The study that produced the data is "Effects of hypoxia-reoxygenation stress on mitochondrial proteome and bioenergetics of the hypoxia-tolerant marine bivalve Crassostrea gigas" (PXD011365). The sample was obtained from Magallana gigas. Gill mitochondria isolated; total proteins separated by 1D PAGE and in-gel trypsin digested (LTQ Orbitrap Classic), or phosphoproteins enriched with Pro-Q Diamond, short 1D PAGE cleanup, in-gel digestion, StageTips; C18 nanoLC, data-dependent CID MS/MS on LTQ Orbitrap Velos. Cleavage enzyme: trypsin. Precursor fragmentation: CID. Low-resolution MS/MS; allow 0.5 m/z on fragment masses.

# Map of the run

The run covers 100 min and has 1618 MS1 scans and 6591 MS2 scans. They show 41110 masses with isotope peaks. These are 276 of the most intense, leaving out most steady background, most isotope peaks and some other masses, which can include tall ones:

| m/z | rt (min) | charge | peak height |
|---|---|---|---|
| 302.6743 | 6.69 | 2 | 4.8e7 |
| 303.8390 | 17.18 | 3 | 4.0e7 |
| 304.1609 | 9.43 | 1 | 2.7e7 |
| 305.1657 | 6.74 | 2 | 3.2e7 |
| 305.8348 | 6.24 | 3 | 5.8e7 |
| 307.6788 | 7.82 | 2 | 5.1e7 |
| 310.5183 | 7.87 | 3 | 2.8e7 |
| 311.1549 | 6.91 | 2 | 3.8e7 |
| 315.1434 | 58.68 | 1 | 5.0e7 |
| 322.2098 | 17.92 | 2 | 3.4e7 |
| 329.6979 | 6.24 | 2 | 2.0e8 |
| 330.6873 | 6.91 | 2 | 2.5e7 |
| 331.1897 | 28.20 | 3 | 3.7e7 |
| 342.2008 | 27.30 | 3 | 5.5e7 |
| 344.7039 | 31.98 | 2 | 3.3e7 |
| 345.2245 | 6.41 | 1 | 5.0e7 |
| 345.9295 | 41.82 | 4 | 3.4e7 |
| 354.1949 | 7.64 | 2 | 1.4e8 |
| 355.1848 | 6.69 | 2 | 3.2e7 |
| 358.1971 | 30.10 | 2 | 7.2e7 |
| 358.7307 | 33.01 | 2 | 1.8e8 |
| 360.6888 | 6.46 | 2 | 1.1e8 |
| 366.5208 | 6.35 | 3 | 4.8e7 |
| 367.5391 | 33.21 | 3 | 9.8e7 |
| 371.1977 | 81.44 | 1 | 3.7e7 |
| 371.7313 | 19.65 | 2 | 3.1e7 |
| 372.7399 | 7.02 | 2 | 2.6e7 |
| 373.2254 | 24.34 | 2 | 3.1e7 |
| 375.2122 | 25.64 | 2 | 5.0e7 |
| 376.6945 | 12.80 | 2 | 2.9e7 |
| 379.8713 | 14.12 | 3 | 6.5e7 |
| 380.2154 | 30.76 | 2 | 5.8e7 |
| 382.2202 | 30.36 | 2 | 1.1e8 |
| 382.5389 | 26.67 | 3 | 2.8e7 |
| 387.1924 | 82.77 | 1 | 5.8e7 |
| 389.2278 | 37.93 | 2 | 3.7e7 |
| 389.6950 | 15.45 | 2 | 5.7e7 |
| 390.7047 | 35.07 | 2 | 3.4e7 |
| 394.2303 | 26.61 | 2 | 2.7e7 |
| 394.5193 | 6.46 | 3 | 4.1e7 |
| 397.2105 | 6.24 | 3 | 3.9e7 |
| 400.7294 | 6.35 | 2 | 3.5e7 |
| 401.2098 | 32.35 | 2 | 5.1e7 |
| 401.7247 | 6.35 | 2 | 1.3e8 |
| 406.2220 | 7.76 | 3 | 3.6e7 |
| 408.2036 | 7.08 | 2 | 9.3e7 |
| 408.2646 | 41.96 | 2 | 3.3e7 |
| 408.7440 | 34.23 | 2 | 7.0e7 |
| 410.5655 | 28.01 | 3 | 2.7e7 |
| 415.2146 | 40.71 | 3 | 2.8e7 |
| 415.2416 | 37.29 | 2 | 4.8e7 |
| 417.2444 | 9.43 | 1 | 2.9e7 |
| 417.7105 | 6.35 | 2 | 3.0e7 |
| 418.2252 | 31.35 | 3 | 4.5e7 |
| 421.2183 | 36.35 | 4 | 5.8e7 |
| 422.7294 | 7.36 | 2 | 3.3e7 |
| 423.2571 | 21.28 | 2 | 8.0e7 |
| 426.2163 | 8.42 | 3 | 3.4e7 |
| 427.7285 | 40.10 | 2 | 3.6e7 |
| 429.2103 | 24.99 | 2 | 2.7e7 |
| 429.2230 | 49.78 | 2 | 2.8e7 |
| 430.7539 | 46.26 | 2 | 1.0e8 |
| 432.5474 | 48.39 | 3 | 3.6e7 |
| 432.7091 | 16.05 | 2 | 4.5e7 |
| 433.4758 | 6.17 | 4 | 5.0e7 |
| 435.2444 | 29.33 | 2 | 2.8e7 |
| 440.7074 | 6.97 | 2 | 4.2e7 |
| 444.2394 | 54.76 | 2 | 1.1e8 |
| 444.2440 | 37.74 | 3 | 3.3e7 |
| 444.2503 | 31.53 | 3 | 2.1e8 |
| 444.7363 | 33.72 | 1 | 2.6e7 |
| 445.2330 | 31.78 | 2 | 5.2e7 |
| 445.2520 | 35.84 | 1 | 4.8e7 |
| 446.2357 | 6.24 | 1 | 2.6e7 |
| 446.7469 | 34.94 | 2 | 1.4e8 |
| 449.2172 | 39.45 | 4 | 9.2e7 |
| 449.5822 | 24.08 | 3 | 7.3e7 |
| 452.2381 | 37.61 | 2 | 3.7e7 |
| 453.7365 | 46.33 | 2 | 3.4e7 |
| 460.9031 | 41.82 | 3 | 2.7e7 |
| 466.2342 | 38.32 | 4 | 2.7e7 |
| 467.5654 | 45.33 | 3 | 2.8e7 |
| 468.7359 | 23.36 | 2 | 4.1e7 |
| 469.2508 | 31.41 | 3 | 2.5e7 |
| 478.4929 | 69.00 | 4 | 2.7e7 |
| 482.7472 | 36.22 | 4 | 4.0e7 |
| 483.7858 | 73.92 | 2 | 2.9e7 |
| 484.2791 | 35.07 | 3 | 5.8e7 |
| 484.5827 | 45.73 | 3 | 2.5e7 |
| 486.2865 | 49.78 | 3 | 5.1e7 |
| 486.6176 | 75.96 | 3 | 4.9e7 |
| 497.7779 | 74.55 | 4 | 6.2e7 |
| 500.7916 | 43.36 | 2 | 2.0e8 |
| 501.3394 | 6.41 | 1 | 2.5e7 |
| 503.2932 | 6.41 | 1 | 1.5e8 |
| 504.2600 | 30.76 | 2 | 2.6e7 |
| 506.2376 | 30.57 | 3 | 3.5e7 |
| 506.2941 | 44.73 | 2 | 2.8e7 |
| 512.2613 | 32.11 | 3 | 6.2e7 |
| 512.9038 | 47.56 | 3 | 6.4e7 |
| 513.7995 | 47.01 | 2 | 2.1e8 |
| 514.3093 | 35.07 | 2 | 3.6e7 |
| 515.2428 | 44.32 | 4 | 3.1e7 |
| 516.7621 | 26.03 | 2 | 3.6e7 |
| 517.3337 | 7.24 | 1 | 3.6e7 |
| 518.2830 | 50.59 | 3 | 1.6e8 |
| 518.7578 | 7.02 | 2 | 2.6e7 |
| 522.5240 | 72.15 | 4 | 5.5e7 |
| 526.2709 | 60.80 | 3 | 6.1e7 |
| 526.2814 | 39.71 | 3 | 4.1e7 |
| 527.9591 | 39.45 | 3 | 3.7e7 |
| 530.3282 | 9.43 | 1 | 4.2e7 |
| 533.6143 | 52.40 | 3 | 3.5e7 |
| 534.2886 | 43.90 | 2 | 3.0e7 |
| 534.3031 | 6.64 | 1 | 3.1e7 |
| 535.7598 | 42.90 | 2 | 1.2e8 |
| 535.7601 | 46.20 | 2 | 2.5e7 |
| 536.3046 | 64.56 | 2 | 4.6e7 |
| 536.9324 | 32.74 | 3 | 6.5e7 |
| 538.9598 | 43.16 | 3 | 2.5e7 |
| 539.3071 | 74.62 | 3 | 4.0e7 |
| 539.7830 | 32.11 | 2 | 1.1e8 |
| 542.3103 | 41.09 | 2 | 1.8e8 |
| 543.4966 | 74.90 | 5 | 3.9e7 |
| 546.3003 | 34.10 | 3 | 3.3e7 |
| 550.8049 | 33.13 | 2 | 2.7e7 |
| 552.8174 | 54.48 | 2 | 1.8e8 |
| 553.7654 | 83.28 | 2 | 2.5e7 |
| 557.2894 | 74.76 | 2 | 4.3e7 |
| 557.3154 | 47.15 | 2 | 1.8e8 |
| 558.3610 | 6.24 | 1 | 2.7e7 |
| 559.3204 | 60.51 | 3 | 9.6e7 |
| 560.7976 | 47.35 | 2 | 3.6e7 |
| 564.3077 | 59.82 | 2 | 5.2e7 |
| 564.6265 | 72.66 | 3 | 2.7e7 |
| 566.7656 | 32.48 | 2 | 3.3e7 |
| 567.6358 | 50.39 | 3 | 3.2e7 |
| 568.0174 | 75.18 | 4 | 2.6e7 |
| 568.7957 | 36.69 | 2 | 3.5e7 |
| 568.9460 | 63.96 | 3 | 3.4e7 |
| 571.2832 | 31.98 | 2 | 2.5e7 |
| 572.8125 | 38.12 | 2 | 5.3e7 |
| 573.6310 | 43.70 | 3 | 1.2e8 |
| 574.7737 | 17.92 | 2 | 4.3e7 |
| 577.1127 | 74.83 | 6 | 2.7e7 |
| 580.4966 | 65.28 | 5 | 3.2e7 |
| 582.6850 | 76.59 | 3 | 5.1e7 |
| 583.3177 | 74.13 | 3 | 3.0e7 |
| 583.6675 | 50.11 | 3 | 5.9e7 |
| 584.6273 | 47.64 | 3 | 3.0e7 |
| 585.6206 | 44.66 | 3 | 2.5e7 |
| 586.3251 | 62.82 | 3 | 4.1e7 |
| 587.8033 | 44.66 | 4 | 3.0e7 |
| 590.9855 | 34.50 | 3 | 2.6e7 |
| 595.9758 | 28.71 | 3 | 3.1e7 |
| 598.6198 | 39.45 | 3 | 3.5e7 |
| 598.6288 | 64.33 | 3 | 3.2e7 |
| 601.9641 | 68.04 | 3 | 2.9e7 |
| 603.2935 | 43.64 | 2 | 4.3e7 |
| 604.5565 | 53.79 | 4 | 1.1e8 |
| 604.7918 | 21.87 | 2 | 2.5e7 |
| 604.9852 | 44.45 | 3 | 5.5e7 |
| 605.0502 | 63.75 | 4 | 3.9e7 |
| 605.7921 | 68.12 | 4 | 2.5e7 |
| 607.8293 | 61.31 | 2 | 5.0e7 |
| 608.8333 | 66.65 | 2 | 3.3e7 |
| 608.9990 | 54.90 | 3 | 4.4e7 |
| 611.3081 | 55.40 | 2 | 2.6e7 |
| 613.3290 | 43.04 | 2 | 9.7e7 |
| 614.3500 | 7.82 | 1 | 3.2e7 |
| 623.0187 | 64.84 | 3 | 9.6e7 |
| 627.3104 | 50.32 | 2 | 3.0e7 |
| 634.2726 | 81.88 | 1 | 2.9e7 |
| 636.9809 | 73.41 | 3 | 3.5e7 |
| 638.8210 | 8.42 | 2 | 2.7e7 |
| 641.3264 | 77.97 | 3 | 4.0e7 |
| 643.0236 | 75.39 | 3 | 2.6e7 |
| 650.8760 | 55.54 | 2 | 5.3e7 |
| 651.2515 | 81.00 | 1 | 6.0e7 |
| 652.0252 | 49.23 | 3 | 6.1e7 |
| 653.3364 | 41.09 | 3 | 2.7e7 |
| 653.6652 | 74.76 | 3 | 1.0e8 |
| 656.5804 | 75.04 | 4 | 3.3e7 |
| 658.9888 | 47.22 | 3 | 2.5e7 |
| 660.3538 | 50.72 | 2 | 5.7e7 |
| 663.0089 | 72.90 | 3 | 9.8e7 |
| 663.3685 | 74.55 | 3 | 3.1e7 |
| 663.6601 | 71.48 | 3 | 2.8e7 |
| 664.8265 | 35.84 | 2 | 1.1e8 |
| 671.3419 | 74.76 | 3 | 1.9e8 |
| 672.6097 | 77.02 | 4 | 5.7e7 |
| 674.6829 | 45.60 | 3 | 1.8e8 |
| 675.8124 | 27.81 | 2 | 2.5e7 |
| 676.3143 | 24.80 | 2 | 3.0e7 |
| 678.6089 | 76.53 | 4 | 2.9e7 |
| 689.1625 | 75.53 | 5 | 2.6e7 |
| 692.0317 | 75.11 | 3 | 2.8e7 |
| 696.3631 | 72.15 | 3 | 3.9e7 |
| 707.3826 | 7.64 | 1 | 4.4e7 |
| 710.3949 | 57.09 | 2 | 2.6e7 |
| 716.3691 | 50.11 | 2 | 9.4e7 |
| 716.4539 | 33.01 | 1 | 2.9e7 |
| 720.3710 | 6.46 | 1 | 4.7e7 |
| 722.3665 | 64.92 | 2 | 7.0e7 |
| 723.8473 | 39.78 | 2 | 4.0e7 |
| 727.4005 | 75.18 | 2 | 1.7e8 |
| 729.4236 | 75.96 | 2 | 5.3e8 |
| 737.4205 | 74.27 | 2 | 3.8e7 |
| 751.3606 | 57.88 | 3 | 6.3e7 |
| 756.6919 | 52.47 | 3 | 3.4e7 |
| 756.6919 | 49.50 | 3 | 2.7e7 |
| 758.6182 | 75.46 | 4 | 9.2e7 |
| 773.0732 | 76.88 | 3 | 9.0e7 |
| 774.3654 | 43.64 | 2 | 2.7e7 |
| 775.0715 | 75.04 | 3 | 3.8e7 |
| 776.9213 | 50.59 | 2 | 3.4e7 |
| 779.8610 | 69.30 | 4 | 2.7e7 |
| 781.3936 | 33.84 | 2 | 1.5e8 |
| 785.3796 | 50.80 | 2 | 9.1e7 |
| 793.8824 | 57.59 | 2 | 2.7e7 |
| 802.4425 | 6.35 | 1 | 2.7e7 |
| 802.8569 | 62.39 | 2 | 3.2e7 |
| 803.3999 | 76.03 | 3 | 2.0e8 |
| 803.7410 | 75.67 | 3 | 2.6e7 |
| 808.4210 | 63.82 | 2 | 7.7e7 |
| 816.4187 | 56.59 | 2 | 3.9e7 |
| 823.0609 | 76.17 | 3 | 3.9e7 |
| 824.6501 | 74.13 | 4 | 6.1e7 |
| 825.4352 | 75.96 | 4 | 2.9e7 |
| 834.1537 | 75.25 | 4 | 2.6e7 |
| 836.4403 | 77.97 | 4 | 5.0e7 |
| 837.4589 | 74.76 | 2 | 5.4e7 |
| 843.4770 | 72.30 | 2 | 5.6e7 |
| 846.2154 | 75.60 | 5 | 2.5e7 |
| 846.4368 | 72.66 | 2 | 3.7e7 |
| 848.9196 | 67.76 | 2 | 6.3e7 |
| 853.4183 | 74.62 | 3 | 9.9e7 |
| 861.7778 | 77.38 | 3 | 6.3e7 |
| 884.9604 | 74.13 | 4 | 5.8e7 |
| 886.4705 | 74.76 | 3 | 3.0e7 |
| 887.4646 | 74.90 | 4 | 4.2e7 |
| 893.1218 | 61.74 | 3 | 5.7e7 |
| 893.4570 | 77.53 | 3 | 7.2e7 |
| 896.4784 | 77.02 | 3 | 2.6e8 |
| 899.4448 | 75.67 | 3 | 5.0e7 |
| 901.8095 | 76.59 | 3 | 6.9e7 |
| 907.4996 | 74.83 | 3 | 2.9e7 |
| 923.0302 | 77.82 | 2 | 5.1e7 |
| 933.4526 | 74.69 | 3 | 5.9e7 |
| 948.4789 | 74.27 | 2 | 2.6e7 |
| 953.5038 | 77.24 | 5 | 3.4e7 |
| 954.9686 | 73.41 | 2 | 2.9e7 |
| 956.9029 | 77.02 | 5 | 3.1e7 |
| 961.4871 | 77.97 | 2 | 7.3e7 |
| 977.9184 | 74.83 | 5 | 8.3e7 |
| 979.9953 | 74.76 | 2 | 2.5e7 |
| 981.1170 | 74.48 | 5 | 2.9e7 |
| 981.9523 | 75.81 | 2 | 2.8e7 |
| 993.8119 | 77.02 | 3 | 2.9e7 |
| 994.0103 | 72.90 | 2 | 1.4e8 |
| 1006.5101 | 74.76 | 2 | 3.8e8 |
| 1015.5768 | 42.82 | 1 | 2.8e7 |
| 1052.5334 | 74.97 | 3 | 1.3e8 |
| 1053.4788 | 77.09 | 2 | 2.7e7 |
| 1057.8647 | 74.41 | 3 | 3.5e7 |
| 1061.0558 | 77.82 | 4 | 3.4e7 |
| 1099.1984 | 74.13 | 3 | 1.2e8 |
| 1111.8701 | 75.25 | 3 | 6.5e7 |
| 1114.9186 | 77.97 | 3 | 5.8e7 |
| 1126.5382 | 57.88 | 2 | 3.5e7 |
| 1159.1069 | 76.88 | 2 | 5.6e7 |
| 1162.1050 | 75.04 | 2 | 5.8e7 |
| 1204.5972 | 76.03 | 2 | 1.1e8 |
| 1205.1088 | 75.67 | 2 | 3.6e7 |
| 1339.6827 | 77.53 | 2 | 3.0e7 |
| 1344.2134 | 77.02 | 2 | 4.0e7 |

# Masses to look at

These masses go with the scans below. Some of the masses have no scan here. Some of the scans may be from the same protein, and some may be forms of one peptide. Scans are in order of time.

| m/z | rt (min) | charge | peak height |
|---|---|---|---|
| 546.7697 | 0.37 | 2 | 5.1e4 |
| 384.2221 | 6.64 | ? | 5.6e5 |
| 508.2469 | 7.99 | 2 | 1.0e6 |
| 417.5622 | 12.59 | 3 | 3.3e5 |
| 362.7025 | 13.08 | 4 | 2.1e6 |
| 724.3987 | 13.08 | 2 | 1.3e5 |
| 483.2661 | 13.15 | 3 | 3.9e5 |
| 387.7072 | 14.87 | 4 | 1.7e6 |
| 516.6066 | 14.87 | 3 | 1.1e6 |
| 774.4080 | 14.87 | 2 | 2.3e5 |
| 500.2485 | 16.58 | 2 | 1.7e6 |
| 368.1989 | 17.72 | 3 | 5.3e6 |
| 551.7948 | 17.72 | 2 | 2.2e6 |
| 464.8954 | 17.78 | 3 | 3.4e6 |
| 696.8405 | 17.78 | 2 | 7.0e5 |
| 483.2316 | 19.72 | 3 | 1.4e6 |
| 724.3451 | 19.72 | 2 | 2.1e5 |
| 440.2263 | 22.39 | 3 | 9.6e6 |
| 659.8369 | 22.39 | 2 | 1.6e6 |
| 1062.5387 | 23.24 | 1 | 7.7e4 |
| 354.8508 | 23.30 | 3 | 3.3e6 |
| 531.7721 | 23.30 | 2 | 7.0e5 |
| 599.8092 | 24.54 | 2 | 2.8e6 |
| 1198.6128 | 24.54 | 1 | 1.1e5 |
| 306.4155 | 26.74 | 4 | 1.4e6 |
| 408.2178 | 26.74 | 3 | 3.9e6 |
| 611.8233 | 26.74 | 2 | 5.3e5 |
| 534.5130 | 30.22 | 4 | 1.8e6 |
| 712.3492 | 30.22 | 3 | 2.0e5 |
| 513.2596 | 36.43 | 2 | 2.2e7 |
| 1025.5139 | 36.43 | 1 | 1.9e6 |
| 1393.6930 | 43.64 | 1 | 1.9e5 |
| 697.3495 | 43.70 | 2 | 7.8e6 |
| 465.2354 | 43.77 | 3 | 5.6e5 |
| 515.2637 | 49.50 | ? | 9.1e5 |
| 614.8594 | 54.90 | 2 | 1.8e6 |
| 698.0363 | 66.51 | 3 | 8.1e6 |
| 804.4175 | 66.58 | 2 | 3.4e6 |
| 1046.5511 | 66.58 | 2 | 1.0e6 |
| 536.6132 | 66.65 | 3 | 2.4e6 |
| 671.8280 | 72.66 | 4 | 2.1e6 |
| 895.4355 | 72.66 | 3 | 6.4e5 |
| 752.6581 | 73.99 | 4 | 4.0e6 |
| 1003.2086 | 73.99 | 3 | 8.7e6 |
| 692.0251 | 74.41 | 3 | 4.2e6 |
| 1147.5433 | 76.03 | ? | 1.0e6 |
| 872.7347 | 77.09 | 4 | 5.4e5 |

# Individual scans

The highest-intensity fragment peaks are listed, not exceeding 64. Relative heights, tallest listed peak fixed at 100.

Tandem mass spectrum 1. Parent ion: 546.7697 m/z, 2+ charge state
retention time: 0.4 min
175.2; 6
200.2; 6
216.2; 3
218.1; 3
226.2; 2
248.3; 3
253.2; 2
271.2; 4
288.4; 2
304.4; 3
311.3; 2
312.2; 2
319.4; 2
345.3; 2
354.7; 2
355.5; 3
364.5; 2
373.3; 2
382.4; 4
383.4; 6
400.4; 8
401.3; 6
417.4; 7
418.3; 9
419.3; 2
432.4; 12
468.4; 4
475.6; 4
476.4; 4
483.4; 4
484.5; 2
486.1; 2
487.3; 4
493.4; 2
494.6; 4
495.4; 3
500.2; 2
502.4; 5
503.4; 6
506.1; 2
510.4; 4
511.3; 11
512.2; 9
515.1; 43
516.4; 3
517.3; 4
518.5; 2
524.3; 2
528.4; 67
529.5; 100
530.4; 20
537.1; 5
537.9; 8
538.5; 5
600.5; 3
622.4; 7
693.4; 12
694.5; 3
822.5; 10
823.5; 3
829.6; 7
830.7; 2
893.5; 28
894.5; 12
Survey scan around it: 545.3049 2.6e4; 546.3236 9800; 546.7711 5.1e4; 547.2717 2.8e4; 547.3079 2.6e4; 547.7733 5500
Best hit: AKAEAEQM(+15.99)AK - 99%
Fragment annotation: {"y4": 493.4, "y5": 622.4, "y6": 693.4, "y7": 822.5, "y8": 893.5, "y9++": 511.3, "b3": 271.2, "b4": 400.4, "b6": 600.5, "y4-NH3": 476.4, "b3-H2O": 253.2, "b4-NH3": 383.4, "precursor-H2O++": 537.9, "y6 isotope": 694.5, "y7 isotope": 823.5, "y8 isotope": 894.5}

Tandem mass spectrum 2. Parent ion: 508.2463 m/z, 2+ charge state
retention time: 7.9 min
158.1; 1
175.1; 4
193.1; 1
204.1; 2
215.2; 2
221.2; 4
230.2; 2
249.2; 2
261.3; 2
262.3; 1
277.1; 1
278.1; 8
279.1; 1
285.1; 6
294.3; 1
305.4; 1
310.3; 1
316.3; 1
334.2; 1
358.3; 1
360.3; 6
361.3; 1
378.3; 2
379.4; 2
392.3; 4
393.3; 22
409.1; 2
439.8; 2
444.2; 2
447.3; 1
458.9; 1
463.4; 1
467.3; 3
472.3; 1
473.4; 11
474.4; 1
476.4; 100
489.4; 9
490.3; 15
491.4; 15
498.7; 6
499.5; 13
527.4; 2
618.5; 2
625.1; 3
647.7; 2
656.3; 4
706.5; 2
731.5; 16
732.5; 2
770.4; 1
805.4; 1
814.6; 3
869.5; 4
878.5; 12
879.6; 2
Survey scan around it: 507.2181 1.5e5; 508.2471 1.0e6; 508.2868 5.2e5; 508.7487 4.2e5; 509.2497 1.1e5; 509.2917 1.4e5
Best hit: HM(+15.99)LEEGGVK - 99%
Fragment annotation: {"y4": 360.3, "y5": 489.4, "y6": 618.5, "y7": 731.5, "y8": 878.5, "b2": 285.1, "b5": 656.3, "b8": 869.5, "precursor-H2O++": 499.5, "y4 isotope": 361.3, "y7 isotope": 732.5, "y8 isotope": 879.6}

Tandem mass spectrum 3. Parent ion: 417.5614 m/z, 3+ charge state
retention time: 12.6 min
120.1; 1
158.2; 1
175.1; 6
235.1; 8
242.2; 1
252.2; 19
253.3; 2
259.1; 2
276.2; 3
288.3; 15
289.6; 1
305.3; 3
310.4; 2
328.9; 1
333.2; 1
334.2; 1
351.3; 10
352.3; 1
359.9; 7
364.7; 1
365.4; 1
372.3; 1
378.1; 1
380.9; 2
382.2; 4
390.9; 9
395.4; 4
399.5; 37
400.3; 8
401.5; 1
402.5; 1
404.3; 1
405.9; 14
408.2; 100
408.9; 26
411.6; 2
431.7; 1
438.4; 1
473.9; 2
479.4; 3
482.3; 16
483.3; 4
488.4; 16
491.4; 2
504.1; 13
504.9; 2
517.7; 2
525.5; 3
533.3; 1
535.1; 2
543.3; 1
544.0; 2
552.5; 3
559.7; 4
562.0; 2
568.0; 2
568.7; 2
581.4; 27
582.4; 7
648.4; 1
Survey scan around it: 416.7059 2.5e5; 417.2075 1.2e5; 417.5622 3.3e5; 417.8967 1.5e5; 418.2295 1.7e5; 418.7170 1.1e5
Best hit: FQLKDKADGTK - 95%
Fragment annotation: {"y3": 305.3, "y5": 491.4, "y9++": 488.4, "b2": 276.2, "b8++": 473.9, "y8+++ or y3-NH3": 288.3}

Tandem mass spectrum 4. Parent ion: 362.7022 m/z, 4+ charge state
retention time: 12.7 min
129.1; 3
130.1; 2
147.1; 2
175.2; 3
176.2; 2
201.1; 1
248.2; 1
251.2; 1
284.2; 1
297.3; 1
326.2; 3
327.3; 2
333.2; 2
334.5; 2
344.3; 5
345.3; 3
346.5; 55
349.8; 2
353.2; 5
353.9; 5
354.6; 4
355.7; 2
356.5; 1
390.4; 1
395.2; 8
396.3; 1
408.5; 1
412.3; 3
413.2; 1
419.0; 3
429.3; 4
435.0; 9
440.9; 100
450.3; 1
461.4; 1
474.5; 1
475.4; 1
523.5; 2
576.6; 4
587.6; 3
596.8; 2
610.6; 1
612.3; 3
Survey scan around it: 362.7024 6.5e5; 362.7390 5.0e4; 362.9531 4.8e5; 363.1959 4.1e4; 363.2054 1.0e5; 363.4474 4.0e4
Best hit: KPADAEKYRLEK - 99%
Fragment annotation: {"y6++": 419.0, "y8+++": 346.5, "y9++": 576.6, "y11+++": 440.9, "b4": 412.3, "b6": 612.3, "y1-H2O": 129.1, "b4-NH3": 395.2, "b4-NH3 isotope": 396.3, "b4 isotope": 413.2}

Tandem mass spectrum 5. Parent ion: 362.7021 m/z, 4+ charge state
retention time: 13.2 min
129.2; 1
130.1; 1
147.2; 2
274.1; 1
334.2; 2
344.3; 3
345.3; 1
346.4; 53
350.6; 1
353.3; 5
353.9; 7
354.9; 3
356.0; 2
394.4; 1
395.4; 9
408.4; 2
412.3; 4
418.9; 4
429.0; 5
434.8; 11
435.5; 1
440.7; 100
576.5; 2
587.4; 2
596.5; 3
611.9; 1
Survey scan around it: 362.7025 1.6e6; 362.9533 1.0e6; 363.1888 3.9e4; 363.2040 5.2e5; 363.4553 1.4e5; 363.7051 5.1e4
Same precursor as scan 4. Recurring here: scan 4's b4, y6++, y8+++ and y11+++.
Best hit: KPADAEKYRLEK - 99%
Fragment annotation: {"y1": 147.2, "y6++": 418.9, "y8+++": 346.4, "y10+++": 408.4, "y11+++": 440.7, "b4": 412.3, "b4-NH3": 395.4, "b11+++ or y11-H2O+++": 434.8}

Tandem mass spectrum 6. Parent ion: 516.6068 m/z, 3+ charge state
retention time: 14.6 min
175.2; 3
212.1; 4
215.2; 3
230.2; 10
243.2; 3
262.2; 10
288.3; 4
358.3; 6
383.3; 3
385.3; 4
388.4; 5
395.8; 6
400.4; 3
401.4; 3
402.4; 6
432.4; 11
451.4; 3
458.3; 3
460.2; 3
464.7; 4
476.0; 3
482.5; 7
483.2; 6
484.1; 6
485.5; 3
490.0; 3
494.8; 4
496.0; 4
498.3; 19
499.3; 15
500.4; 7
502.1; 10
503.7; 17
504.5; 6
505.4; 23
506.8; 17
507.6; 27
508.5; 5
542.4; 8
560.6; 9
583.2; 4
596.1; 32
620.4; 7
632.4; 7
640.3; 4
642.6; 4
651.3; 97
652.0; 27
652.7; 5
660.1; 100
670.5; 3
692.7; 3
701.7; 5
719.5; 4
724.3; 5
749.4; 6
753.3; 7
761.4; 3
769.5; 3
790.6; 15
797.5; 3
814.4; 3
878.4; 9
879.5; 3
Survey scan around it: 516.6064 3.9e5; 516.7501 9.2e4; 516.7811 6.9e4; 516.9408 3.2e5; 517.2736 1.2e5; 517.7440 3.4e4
Best hit: TKQAIKEEDMQVK - 99%
Fragment annotation: {"y4": 505.4, "y5": 620.4, "y6": 749.4, "y7": 878.4, "y8++": 503.7, "y9++": 560.6, "y10++": 596.1, "y11++": 660.1, "b2": 230.2, "b3": 358.3, "b5": 542.4, "b6": 670.5, "b7++": 400.4, "b11++": 652.0, "y7 isotope": 879.5}

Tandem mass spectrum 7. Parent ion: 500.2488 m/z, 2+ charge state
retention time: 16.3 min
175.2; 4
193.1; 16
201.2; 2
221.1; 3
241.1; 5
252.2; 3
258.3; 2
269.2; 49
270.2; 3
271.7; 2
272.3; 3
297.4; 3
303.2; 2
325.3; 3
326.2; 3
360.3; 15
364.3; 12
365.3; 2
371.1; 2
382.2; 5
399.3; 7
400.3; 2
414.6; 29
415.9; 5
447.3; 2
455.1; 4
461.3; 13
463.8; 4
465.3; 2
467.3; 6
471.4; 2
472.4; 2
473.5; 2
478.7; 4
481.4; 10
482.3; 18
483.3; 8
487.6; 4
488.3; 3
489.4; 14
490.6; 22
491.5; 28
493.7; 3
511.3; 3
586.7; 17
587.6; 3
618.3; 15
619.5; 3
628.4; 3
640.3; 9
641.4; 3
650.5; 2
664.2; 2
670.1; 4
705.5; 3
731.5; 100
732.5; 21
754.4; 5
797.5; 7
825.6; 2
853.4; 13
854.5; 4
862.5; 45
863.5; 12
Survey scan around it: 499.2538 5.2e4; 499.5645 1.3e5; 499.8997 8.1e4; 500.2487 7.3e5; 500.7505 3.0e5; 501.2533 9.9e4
Compared with scan 2, this peptide measures about 16.00 Da lighter. Shared peaks include scan 2's y4, y5, y6 and y7. Moved by the same mass: scan 2's b2 to 269.2, b5 to 640.3, b8 to 853.4, y8 to 862.5.
Best hit: HMLEEGGVK - 99%
Fragment annotation: {"y3": 303.2, "y4": 360.3, "y5": 489.4, "y6": 618.3, "y7": 731.5, "y8": 862.5, "b2": 269.2, "b3": 382.2, "b4": 511.3, "b5": 640.3, "b7": 754.4, "b8": 853.4, "y5-H2O": 471.4, "y5-NH3": 472.4, "b3-H2O": 364.3, "a2": 241.1, "precursor-H2O++": 491.5, "b3-H2O isotope": 365.3, "y6 isotope": 619.5, "b5 isotope": 641.4, "y7 isotope": 732.5, "b8 isotope": 854.5, "y8 isotope": 863.5}

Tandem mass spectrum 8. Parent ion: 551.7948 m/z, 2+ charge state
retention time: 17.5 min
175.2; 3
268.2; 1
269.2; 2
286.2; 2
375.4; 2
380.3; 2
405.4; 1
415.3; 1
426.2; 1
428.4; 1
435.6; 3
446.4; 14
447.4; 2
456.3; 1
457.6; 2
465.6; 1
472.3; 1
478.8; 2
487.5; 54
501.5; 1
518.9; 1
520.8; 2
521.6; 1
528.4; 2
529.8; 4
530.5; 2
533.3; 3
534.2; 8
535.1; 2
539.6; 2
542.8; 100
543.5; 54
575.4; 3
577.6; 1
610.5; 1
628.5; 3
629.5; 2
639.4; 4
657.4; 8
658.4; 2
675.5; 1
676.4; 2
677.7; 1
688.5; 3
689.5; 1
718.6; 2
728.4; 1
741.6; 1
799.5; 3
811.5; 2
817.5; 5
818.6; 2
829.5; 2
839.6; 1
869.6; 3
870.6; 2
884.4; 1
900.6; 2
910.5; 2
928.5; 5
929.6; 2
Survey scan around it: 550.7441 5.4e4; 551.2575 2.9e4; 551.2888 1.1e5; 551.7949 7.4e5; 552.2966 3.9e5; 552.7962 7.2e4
Best hit: ERELEATVR - 99%
Fragment annotation: {"y1": 175.2, "y4": 446.4, "y5": 575.4, "y6": 688.5, "y7": 817.5, "y8++": 487.5, "b2": 286.2, "b5": 657.4, "b7": 829.5, "b8": 928.5, "y7-H2O": 799.5, "b5-H2O": 639.4, "b8-H2O": 910.5, "precursor-H2O++": 542.8, "y4 isotope": 447.4, "b5 isotope": 658.4, "y6 isotope": 689.5, "y7 isotope": 818.6, "b8 isotope": 929.6}

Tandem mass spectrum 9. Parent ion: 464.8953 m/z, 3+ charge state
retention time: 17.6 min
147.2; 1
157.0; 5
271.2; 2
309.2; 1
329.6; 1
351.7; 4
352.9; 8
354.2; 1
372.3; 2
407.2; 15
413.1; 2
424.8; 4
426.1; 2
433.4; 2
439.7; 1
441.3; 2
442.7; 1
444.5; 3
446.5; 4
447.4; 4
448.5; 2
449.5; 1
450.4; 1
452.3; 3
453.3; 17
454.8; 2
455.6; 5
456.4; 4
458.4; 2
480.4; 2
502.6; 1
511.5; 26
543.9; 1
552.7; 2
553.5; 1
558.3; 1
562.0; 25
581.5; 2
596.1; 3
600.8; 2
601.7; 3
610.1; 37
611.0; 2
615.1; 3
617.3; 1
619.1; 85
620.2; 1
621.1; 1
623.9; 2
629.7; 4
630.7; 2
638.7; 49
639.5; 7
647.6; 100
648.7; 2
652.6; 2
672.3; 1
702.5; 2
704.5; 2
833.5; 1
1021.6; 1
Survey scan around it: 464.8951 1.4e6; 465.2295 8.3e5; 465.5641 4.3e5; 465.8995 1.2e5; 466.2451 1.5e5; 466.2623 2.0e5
Best hit: VGNTSTESHGYLK - 99%
Fragment annotation: {"y6++": 352.9, "y9++": 511.5, "y10++": 562.0, "y11++": 619.1, "y11+++": 413.1, "y12++": 647.6, "b2": 157.0, "b3": 271.2, "y11-H2O+++ or y11-NH3+++": 407.2, "y11-H2O++ or y11-NH3++": 610.1, "y12-H2O++ or y12-NH3++": 638.7}

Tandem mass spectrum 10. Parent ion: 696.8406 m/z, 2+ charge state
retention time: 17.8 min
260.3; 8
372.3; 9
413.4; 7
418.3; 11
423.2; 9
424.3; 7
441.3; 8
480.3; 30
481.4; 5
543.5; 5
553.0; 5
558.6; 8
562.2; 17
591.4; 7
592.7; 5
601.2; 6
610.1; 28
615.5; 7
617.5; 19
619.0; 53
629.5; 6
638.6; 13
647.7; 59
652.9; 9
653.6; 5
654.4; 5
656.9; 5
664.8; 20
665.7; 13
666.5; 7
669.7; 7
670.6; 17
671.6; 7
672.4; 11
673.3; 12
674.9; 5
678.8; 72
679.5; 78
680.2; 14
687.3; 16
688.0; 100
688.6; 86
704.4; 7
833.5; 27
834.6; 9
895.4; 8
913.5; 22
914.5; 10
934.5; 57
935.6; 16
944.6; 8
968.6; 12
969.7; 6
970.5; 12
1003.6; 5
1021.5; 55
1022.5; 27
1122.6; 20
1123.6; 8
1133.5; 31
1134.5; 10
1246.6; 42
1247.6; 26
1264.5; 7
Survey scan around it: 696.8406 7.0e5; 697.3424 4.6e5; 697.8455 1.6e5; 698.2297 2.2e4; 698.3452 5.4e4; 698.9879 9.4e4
Best hit: VGNTSTESHGYLK - 99%
Fragment annotation: {"y2": 260.3, "y3": 423.2, "y4": 480.3, "y5": 617.5, "y6": 704.4, "y7": 833.5, "y8": 934.5, "y9": 1021.5, "y10": 1122.6, "y11++": 619.0, "y12++": 647.7, "b4": 372.3, "b9": 913.5, "b10": 970.5, "b11": 1133.5, "b12": 1246.6, "y6-NH3": 687.3, "y9-H2O": 1003.6, "y10-H2O++": 553.0, "b5-H2O": 441.3, "b7-NH3": 672.4, "b9-H2O": 895.4, "precursor-H2O++": 688.0, "y4 isotope": 481.4, "y7 isotope": 834.6, "b9 isotope": 914.5, "y8 isotope": 935.6, "y9 isotope": 1022.5, "y10 isotope": 1123.6, "b11 isotope": 1134.5, "b12 isotope": 1247.6}

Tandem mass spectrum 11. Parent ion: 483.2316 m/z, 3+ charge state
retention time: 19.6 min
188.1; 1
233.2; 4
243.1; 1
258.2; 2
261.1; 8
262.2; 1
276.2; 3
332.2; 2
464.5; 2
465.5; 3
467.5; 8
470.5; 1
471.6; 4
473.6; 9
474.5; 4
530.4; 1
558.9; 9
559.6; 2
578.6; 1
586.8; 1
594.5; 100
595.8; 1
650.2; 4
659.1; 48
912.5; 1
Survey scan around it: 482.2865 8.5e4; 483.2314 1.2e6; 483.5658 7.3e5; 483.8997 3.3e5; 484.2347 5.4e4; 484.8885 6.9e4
Best hit: MEAGIREANAEEK - 99%
Fragment annotation: {"y2": 276.2, "y8++": 473.6, "y10++": 558.9, "y11++": 594.5, "y12++": 659.1, "b2": 261.1, "b3": 332.2, "a2": 233.2}

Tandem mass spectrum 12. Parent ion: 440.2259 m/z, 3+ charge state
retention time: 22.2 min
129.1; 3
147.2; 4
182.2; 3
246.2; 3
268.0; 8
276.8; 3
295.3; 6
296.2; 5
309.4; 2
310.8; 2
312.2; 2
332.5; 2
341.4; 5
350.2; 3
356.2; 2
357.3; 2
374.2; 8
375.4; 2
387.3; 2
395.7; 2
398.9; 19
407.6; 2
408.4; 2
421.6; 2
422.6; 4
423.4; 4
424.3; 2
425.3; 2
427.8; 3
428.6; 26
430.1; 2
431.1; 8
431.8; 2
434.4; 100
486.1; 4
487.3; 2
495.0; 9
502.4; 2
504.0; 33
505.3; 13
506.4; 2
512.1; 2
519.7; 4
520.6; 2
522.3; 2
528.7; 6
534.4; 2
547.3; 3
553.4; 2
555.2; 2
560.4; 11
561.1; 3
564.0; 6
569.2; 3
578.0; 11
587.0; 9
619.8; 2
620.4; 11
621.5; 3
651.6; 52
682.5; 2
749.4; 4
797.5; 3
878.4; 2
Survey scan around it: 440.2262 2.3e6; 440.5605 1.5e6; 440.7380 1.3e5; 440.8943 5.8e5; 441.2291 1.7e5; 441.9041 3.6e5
Relative to scan 6, this peptide measures about 229.14 Da lighter. The peaks in common include that scan's y4, y5, y6, y7, y8++ and y9++.
Best hit: QAIKEEDMQVK - 99%
Fragment annotation: {"y1": 147.2, "y2": 246.2, "y4": 505.3, "y5": 620.4, "y5++": 310.8, "y6": 749.4, "y7": 878.4, "y8++": 504.0, "y9++": 560.4, "b6++": 350.2, "y3-NH3": 357.3, "y8-H2O++": 495.0, "b2-H2O": 182.2, "b3-H2O": 295.3, "b5-NH3": 553.4, "b7-H2O++": 398.9, "b10-H2O++": 578.0, "y7-H2O++ or y7-NH3++": 431.1, "b10++ or y10-H2O++": 587.0, "precursor-H2O+++": 434.4, "y4 isotope": 506.4, "y5 isotope": 621.5}

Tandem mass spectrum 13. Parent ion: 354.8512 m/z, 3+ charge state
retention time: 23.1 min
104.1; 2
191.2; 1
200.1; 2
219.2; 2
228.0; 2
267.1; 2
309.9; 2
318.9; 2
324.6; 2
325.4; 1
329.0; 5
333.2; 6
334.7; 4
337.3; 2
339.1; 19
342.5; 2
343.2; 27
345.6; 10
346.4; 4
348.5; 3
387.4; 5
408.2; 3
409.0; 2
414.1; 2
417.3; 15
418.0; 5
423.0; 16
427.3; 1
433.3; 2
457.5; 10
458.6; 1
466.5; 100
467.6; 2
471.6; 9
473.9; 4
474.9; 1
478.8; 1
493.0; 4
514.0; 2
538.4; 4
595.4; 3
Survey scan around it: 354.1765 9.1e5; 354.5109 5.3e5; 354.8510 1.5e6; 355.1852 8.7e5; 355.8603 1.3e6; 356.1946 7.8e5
Best hit: MSAHQTFLK - 99%
Fragment annotation: {"y6++": 387.4, "y7++": 423.0, "y8++": 466.5, "b6++": 329.0, "y8-H2O++ or y8-NH3++": 457.5}

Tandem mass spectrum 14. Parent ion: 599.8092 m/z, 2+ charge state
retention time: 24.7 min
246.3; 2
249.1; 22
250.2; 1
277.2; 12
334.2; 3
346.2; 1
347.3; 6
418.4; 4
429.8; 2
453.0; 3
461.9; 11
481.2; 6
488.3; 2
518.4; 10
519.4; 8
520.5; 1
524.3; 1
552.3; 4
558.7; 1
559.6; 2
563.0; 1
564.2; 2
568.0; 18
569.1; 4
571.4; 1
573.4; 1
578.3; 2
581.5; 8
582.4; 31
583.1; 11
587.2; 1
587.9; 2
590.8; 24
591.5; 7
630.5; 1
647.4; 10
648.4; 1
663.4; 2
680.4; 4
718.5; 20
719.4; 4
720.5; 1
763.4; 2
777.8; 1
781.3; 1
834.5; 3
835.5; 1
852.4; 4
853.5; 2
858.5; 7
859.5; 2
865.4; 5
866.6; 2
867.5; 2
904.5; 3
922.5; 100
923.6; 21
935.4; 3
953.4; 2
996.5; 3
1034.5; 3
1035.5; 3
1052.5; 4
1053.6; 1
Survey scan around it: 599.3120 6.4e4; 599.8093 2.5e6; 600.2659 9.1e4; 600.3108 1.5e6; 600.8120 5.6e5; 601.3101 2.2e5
Best hit: YLGM(+15.99)AQTATVK - 99%
Fragment annotation: {"y2": 246.3, "y3": 347.3, "y4": 418.4, "y6": 647.4, "y7": 718.5, "y8": 865.4, "y9": 922.5, "y9++": 461.9, "y10++": 518.4, "b2": 277.2, "b3": 334.2, "b4": 481.2, "b5": 552.3, "b6": 680.4, "b8": 852.4, "b10": 1052.5, "y9-H2O": 904.5, "b8-H2O": 834.5, "b9-H2O": 935.4, "b10-H2O": 1034.5, "a2": 249.1, "precursor-H2O++": 590.8, "y6 isotope": 648.4, "y7 isotope": 719.4, "b8-H2O isotope": 835.5, "b8 isotope": 853.5, "y8 isotope": 866.6, "y9 isotope": 923.6, "b10 isotope": 1053.6}

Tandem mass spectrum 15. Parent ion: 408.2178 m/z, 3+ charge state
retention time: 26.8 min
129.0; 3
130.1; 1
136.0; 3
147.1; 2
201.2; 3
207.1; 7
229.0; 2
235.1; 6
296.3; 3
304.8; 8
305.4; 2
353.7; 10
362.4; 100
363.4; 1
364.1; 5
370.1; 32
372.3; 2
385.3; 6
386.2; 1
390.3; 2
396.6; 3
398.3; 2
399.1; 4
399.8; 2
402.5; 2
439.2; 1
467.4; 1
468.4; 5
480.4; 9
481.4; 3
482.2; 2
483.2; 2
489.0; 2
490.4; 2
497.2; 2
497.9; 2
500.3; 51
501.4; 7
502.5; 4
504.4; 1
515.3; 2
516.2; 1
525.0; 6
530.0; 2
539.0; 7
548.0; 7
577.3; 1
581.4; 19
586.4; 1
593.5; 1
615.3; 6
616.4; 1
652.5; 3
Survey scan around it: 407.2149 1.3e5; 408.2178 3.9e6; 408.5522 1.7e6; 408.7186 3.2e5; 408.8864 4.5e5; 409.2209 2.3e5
Best hit: DIRDDKGYLK - 99%
Fragment annotation: {"y4": 480.4, "y5++": 304.8, "y6++": 362.4, "y8++": 497.9, "y9+++": 370.1, "b3": 385.3, "b4": 500.3, "b5": 615.3, "b9++": 539.0, "a2": 201.2, "imm(Y)": 136.0, "b3 isotope": 386.2, "y4 isotope": 481.4, "b4 isotope": 501.4, "b5 isotope": 616.4}

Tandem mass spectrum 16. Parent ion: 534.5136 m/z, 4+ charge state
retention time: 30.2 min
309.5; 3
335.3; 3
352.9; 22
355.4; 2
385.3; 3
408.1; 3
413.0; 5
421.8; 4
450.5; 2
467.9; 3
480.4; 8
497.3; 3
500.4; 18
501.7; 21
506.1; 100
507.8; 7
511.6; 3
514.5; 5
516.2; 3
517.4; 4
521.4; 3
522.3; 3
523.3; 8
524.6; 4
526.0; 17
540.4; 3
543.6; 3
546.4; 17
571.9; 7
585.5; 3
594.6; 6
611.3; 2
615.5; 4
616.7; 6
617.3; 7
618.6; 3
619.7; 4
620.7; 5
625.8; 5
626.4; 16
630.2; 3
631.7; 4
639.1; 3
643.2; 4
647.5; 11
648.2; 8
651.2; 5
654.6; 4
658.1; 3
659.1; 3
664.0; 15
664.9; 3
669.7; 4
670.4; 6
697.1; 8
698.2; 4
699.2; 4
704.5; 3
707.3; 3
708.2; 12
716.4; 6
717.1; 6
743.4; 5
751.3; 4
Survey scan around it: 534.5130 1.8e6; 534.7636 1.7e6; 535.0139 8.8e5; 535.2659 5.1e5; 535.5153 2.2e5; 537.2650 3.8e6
Compared with scan 10, this peptide measures about 742.36 Da heavier. Shared peaks include that scan's y4, y6 and y12++.
Best hit: DIRDDKVGNTSTESHGYLK - 99%
Fragment annotation: {"y4": 480.4, "y6": 704.5, "y6++": 352.9, "y12++": 647.5, "y13++": 697.1, "y15+++": 546.4, "b3": 385.3, "b4": 500.4, "b6": 743.4, "b18+++": 664.0}

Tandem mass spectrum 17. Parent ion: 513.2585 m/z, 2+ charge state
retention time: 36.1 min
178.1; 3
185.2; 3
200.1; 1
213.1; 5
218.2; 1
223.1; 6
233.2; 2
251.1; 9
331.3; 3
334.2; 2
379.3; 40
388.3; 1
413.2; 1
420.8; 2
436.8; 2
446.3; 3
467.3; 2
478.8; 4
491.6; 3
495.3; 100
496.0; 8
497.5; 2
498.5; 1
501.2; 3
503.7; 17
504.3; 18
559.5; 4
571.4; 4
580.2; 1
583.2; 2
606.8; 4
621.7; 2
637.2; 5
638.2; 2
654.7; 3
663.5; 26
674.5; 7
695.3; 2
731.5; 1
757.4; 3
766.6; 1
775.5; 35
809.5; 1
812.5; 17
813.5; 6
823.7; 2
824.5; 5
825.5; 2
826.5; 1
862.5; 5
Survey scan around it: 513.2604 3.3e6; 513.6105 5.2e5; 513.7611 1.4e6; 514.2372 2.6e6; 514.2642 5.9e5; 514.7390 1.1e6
Best hit: YSTDIDIAK - 99%
Fragment annotation: {"y2": 218.2, "y3": 331.3, "y4": 446.3, "y5": 559.5, "y6": 674.5, "y7": 775.5, "y8": 862.5, "b2": 251.1, "b4": 467.3, "y7-H2O": 757.4, "y7-H2O++": 379.3, "b2-H2O": 233.2, "precursor-H2O++": 504.3}

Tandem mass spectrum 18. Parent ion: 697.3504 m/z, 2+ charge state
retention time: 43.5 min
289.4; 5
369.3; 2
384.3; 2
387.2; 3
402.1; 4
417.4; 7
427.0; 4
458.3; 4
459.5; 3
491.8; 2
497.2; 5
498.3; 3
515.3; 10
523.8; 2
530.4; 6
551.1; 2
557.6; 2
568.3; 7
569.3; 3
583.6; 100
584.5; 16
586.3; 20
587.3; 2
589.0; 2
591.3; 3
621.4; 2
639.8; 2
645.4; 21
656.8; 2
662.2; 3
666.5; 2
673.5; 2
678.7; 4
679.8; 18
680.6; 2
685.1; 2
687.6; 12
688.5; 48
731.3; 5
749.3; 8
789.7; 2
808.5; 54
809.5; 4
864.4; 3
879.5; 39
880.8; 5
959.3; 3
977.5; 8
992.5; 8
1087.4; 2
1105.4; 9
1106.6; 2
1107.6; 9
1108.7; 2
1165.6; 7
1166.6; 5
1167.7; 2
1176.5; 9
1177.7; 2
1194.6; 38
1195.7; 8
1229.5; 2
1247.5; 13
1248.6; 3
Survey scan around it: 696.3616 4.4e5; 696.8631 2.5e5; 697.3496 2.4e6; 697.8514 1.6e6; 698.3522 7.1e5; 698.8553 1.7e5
Best hit: AQSDLAYDLQAAK - 99%
Fragment annotation: {"y4": 417.4, "y5": 530.4, "y6": 645.4, "y7": 808.5, "y8": 879.5, "y9": 992.5, "y10": 1107.6, "y11": 1194.6, "b4": 402.1, "b5": 515.3, "b6": 586.3, "b7": 749.3, "b8": 864.4, "b9": 977.5, "b10": 1105.4, "b11": 1176.5, "b12": 1247.5, "b5-H2O": 497.2, "b6-H2O": 568.3, "b7-H2O": 731.3, "b10-H2O": 1087.4, "b12-H2O": 1229.5, "precursor-H2O++": 688.5, "b6 isotope": 587.3, "y7 isotope": 809.5, "b10 isotope": 1106.6, "y10 isotope": 1108.7, "y11 isotope": 1195.7, "b12 isotope": 1248.6}

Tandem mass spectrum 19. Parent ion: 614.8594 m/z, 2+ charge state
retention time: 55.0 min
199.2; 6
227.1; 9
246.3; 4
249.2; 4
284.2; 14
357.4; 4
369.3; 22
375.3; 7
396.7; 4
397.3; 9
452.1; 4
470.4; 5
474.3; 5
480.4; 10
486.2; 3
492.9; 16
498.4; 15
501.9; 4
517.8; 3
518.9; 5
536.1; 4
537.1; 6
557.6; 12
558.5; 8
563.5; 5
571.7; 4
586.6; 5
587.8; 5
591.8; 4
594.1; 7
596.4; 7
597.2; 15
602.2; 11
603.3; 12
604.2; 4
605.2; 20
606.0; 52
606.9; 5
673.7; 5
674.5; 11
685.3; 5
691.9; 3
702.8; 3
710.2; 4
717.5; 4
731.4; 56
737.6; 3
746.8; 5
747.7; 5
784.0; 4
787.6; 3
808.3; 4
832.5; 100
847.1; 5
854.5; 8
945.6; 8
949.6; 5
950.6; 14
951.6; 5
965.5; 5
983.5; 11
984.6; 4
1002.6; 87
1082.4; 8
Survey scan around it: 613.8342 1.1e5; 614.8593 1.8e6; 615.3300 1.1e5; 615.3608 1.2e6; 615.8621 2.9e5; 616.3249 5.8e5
Best hit: LLGLTGAEVEVK - 99%
Fragment annotation: {"y2": 246.3, "y3": 375.3, "y4": 474.3, "y5": 603.3, "y6": 674.5, "y7": 731.4, "y8": 832.5, "y9": 945.6, "y10": 1002.6, "y10++": 501.9, "b2": 227.1, "b3": 284.2, "b4": 397.3, "b5": 498.4, "b9": 854.5, "b10": 983.5, "y10-H2O++": 492.9, "b5-H2O": 480.4, "b10-H2O": 965.5, "a2": 199.2, "a4": 369.3, "a5": 470.4, "precursor-H2O++": 606.0, "y5 isotope": 604.2, "b10 isotope": 984.6}

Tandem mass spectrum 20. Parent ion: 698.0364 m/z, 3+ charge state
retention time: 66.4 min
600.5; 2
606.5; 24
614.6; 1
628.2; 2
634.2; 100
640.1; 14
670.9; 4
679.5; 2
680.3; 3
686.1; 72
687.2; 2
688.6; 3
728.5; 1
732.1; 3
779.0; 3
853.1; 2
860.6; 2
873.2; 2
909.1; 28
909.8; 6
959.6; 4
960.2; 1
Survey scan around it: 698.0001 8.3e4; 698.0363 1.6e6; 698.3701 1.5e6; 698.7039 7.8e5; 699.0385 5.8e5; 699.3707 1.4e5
Best hit: SSTPYTDLPTVHYSILGLK - 90%
Fragment annotation: {"y12++": 670.9, "y14++": 779.0, "y15++": 860.6, "y16++": 909.1, "y16+++": 606.5, "y17++": 959.6, "y17+++": 640.1, "b13++": 732.1, "y17-H2O+++": 634.2}

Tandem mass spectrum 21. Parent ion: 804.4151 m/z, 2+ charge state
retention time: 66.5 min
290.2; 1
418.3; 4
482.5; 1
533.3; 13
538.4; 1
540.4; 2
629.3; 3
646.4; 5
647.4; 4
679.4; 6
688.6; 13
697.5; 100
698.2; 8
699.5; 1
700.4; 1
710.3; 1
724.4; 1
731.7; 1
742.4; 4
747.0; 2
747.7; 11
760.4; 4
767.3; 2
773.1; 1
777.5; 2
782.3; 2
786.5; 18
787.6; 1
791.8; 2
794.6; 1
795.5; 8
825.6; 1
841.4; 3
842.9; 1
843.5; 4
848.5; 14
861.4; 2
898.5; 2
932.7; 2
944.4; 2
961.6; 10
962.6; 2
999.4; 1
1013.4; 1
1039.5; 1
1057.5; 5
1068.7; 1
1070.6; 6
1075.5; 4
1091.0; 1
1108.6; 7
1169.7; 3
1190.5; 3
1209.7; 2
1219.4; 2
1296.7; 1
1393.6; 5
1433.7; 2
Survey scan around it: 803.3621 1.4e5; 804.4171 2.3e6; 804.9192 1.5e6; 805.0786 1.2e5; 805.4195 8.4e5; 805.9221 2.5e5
Best hit: LTPSTFLTTIDQDR - 99%
Fragment annotation: {"y3": 418.3, "y4": 533.3, "y5": 646.4, "y7": 848.5, "y8": 961.6, "y9": 1108.6, "y10": 1209.7, "y12": 1393.6, "y12++": 697.5, "b7": 760.4, "b8": 861.4, "b10": 1075.5, "b11": 1190.5, "b13": 1433.7, "y12-H2O++": 688.6, "b7-H2O": 742.4, "b8-H2O": 843.5, "b10-H2O": 1057.5, "y13++ or y6": 747.7, "precursor-H2O++": 795.5}

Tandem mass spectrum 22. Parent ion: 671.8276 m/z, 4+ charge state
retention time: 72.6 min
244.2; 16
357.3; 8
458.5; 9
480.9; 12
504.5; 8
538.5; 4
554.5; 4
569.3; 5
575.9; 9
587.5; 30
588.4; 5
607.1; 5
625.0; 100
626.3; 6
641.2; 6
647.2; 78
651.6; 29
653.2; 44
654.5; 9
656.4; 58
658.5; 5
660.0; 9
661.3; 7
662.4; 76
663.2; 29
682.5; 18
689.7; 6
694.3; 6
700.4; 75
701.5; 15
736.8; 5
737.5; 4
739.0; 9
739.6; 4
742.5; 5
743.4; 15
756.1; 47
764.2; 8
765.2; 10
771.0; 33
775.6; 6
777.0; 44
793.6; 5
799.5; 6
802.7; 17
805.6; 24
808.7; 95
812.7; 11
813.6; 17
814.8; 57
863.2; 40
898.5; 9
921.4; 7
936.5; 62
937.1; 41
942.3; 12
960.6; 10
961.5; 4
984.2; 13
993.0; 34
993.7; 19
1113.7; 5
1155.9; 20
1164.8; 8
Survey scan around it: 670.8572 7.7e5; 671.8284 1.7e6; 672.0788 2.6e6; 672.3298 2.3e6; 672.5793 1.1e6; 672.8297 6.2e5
Best hit: KADAWKDYQDAAM(+15.99)VDM(+15.99)ILETLPK - 98%
Fragment annotation: {"y2": 244.2, "y3": 357.3, "y4": 458.5, "y5": 587.5, "y7": 813.6, "y8": 960.6, "y9++": 538.5, "b11++": 647.2, "b13++": 756.1, "b13+++": 504.5, "b14++": 805.6, "b15++": 863.2, "b15+++": 575.9, "b16++": 936.5, "b16+++": 625.0, "b17+++": 662.4, "b19+++": 743.4, "b20++": 1164.8, "b20+++": 777.0, "b21+++": 814.8, "y5-H2O": 569.3, "y8++ or b8-H2O++": 480.9, "b12++ or y6-H2O": 682.5, "y6 or b6": 700.4, "b17-H2O++ or y17-H2O++": 984.2, "y17++ or b17++": 993.0, "y5 isotope": 588.4}

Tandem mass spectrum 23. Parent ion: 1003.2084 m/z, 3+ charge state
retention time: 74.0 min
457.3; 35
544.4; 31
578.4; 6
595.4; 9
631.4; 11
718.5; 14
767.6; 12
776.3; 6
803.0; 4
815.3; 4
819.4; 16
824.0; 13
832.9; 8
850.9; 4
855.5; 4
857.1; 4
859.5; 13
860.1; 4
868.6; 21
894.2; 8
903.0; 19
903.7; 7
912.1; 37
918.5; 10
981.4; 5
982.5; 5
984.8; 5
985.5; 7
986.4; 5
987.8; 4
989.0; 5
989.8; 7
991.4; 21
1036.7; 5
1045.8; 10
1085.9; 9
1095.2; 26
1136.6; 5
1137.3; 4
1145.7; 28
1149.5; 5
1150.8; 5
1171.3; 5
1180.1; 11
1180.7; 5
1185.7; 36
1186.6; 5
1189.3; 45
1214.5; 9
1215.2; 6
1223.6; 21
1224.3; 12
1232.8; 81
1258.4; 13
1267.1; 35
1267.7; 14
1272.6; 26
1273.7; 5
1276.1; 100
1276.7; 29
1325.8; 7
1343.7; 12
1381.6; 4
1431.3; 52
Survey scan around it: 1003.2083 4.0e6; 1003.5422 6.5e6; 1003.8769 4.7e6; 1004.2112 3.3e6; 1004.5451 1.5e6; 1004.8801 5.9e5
Best hit: TLTDNQFHIPVAITLASPVAVTSSSPNVK - 99%
Fragment annotation: {"y4": 457.3, "y5": 544.4, "y6": 631.4, "y7": 718.5, "y8": 819.4, "y9": 918.5, "y10": 989.8, "y12": 1185.7, "y13": 1272.6, "y14": 1343.7, "b15++": 832.9, "b16++": 868.6, "b17++": 912.1, "b20++": 1045.8, "b22++": 1145.7, "b23++": 1189.3, "b25++": 1276.1, "b28++": 1431.3, "y14-H2O": 1325.8, "b14-H2O++": 767.6, "b15-H2O++": 824.0, "b16-H2O++": 859.5, "b17-H2O++": 903.0, "b20-H2O++": 1036.7, "b23-H2O++": 1180.1, "y12 isotope": 1186.6, "y13 isotope": 1273.7}

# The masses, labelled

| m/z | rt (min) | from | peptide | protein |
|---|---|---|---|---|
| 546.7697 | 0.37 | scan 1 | AKAEAEQM(+15.99)AK | Band 7 domain-containing protein (A0A8W8L6N7) |
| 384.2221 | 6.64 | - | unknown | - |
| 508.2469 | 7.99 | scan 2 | HM(+15.99)LEEGGVK | Calcium-binding mitochondrial carrier protein SCaMC-2 (K1QR48) |
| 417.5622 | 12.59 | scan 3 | FQLKDKADGTK | Dolichyl-diphosphooligosaccharide--protein glycosyltransferase subunit 2 (K1QHM2) |
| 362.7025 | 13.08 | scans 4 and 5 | KPADAEKYRLEK | Band 7 domain-containing protein (A0A8W8L6N7) |
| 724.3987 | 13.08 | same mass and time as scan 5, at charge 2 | KPADAEKYRLEK | Band 7 domain-containing protein (A0A8W8L6N7) |
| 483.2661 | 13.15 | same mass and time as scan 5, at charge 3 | KPADAEKYRLEK | Band 7 domain-containing protein (A0A8W8L6N7) |
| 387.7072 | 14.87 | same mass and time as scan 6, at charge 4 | TKQAIKEEDMQVK | Band 7 domain-containing protein (A0A8W8L6N7) |
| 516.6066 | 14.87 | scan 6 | TKQAIKEEDMQVK | Band 7 domain-containing protein (A0A8W8L6N7) |
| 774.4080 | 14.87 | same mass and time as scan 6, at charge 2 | TKQAIKEEDMQVK | Band 7 domain-containing protein (A0A8W8L6N7) |
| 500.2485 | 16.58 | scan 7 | HMLEEGGVK | Calcium-binding mitochondrial carrier protein SCaMC-2 (K1QR48) |
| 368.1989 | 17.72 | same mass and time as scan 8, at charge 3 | ERELEATVR | Band 7 domain-containing protein (A0A8W8L6N7) |
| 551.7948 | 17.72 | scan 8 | ERELEATVR | Band 7 domain-containing protein (A0A8W8L6N7) |
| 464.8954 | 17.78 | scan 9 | VGNTSTESHGYLK | Band 7 domain-containing protein (A0A8W8L6N7) |
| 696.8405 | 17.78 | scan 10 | VGNTSTESHGYLK | Band 7 domain-containing protein (A0A8W8L6N7) |
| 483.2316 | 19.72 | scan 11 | MEAGIREANAEEK | Band 7 domain-containing protein (A0A8W8L6N7) |
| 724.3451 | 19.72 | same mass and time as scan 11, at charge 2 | MEAGIREANAEEK | Band 7 domain-containing protein (A0A8W8L6N7) |
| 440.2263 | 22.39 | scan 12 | QAIKEEDMQVK | Band 7 domain-containing protein (A0A8W8L6N7) |
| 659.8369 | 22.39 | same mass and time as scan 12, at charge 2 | QAIKEEDMQVK | Band 7 domain-containing protein (A0A8W8L6N7) |
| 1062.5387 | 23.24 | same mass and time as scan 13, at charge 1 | MSAHQTFLK | Dolichyl-diphosphooligosaccharide--protein glycosyltransferase subunit 2 (K1QHM2) |
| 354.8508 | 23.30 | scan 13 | MSAHQTFLK | Dolichyl-diphosphooligosaccharide--protein glycosyltransferase subunit 2 (K1QHM2) |
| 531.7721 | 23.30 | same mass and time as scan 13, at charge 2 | MSAHQTFLK | Dolichyl-diphosphooligosaccharide--protein glycosyltransferase subunit 2 (K1QHM2) |
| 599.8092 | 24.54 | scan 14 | YLGM(+15.99)AQTATVK | Band 7 domain-containing protein (A0A8W8L6N7) |
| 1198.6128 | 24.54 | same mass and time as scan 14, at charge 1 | YLGM(+15.99)AQTATVK | Band 7 domain-containing protein (A0A8W8L6N7) |
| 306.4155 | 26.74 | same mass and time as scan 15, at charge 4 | DIRDDKGYLK | a variant or close relative of Band 7 domain-containing protein (A0A8W8L6N7) |
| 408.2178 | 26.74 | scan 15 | DIRDDKGYLK | a variant or close relative of Band 7 domain-containing protein (A0A8W8L6N7) |
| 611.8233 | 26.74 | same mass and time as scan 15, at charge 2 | DIRDDKGYLK | a variant or close relative of Band 7 domain-containing protein (A0A8W8L6N7) |
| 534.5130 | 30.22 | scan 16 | DIRDDKVGNTSTESHGYLK | Band 7 domain-containing protein (A0A8W8L6N7) |
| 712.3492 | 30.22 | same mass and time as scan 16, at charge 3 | DIRDDKVGNTSTESHGYLK | Band 7 domain-containing protein (A0A8W8L6N7) |
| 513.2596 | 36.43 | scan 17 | YSTDIDIAK | Band 7 domain-containing protein (A0A8W8L6N7) |
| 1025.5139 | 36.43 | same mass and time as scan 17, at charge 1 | YSTDIDIAK | Band 7 domain-containing protein (A0A8W8L6N7) |
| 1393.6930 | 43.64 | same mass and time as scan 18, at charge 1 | AQSDLAYDLQAAK | Band 7 domain-containing protein (A0A8W8L6N7) |
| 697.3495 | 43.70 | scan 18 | AQSDLAYDLQAAK | Band 7 domain-containing protein (A0A8W8L6N7) |
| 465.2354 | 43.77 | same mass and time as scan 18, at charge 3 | AQSDLAYDLQAAK | Band 7 domain-containing protein (A0A8W8L6N7) |
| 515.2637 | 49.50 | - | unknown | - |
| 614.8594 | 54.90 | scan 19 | LLGLTGAEVEVK | a variant or close relative of Dolichyl-diphosphooligosaccharide--protein glycosyltransferase subunit 2 (K1QHM2) |
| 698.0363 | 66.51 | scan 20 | SSTPYTDLPTVHYSILGLK | Dolichyl-diphosphooligosaccharide--protein glycosyltransferase subunit 2 (K1QHM2) |
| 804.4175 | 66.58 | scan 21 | LTPSTFLTTIDQDR | Dolichyl-diphosphooligosaccharide--protein glycosyltransferase subunit 2 (K1QHM2) |
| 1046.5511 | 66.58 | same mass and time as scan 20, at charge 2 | SSTPYTDLPTVHYSILGLK | Dolichyl-diphosphooligosaccharide--protein glycosyltransferase subunit 2 (K1QHM2) |
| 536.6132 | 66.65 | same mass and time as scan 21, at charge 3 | LTPSTFLTTIDQDR | Dolichyl-diphosphooligosaccharide--protein glycosyltransferase subunit 2 (K1QHM2) |
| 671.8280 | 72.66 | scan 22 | KADAWKDYQDAAM(+15.99)VDM(+15.99)ILETLPK | Band 7 domain-containing protein (A0A8W8L6N7) |
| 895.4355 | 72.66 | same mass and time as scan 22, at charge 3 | KADAWKDYQDAAM(+15.99)VDM(+15.99)ILETLPK | Band 7 domain-containing protein (A0A8W8L6N7) |
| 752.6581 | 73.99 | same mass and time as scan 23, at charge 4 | TLTDNQFHIPVAITLASPVAVTSSSPNVK | Dolichyl-diphosphooligosaccharide--protein glycosyltransferase subunit 2 (K1QHM2) |
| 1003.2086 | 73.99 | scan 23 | TLTDNQFHIPVAITLASPVAVTSSSPNVK | Dolichyl-diphosphooligosaccharide--protein glycosyltransferase subunit 2 (K1QHM2) |
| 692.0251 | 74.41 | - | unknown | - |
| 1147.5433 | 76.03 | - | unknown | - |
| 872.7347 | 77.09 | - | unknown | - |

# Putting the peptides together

- Scans 1, 4, 5, 6, 8, 9, 10, 11, 12, 14, 15, 16, 17, 18 and 22: 13 peptides of Band 7 domain-containing protein (A0A8W8L6N7, Magallana gigas) or of its close relatives.
- Scans 3, 13, 19, 20, 21 and 23: 6 peptides of Dolichyl-diphosphooligosaccharide--protein glycosyltransferase subunit 2 (CGI_10009177, K1QHM2, Magallana gigas) or of its close relatives.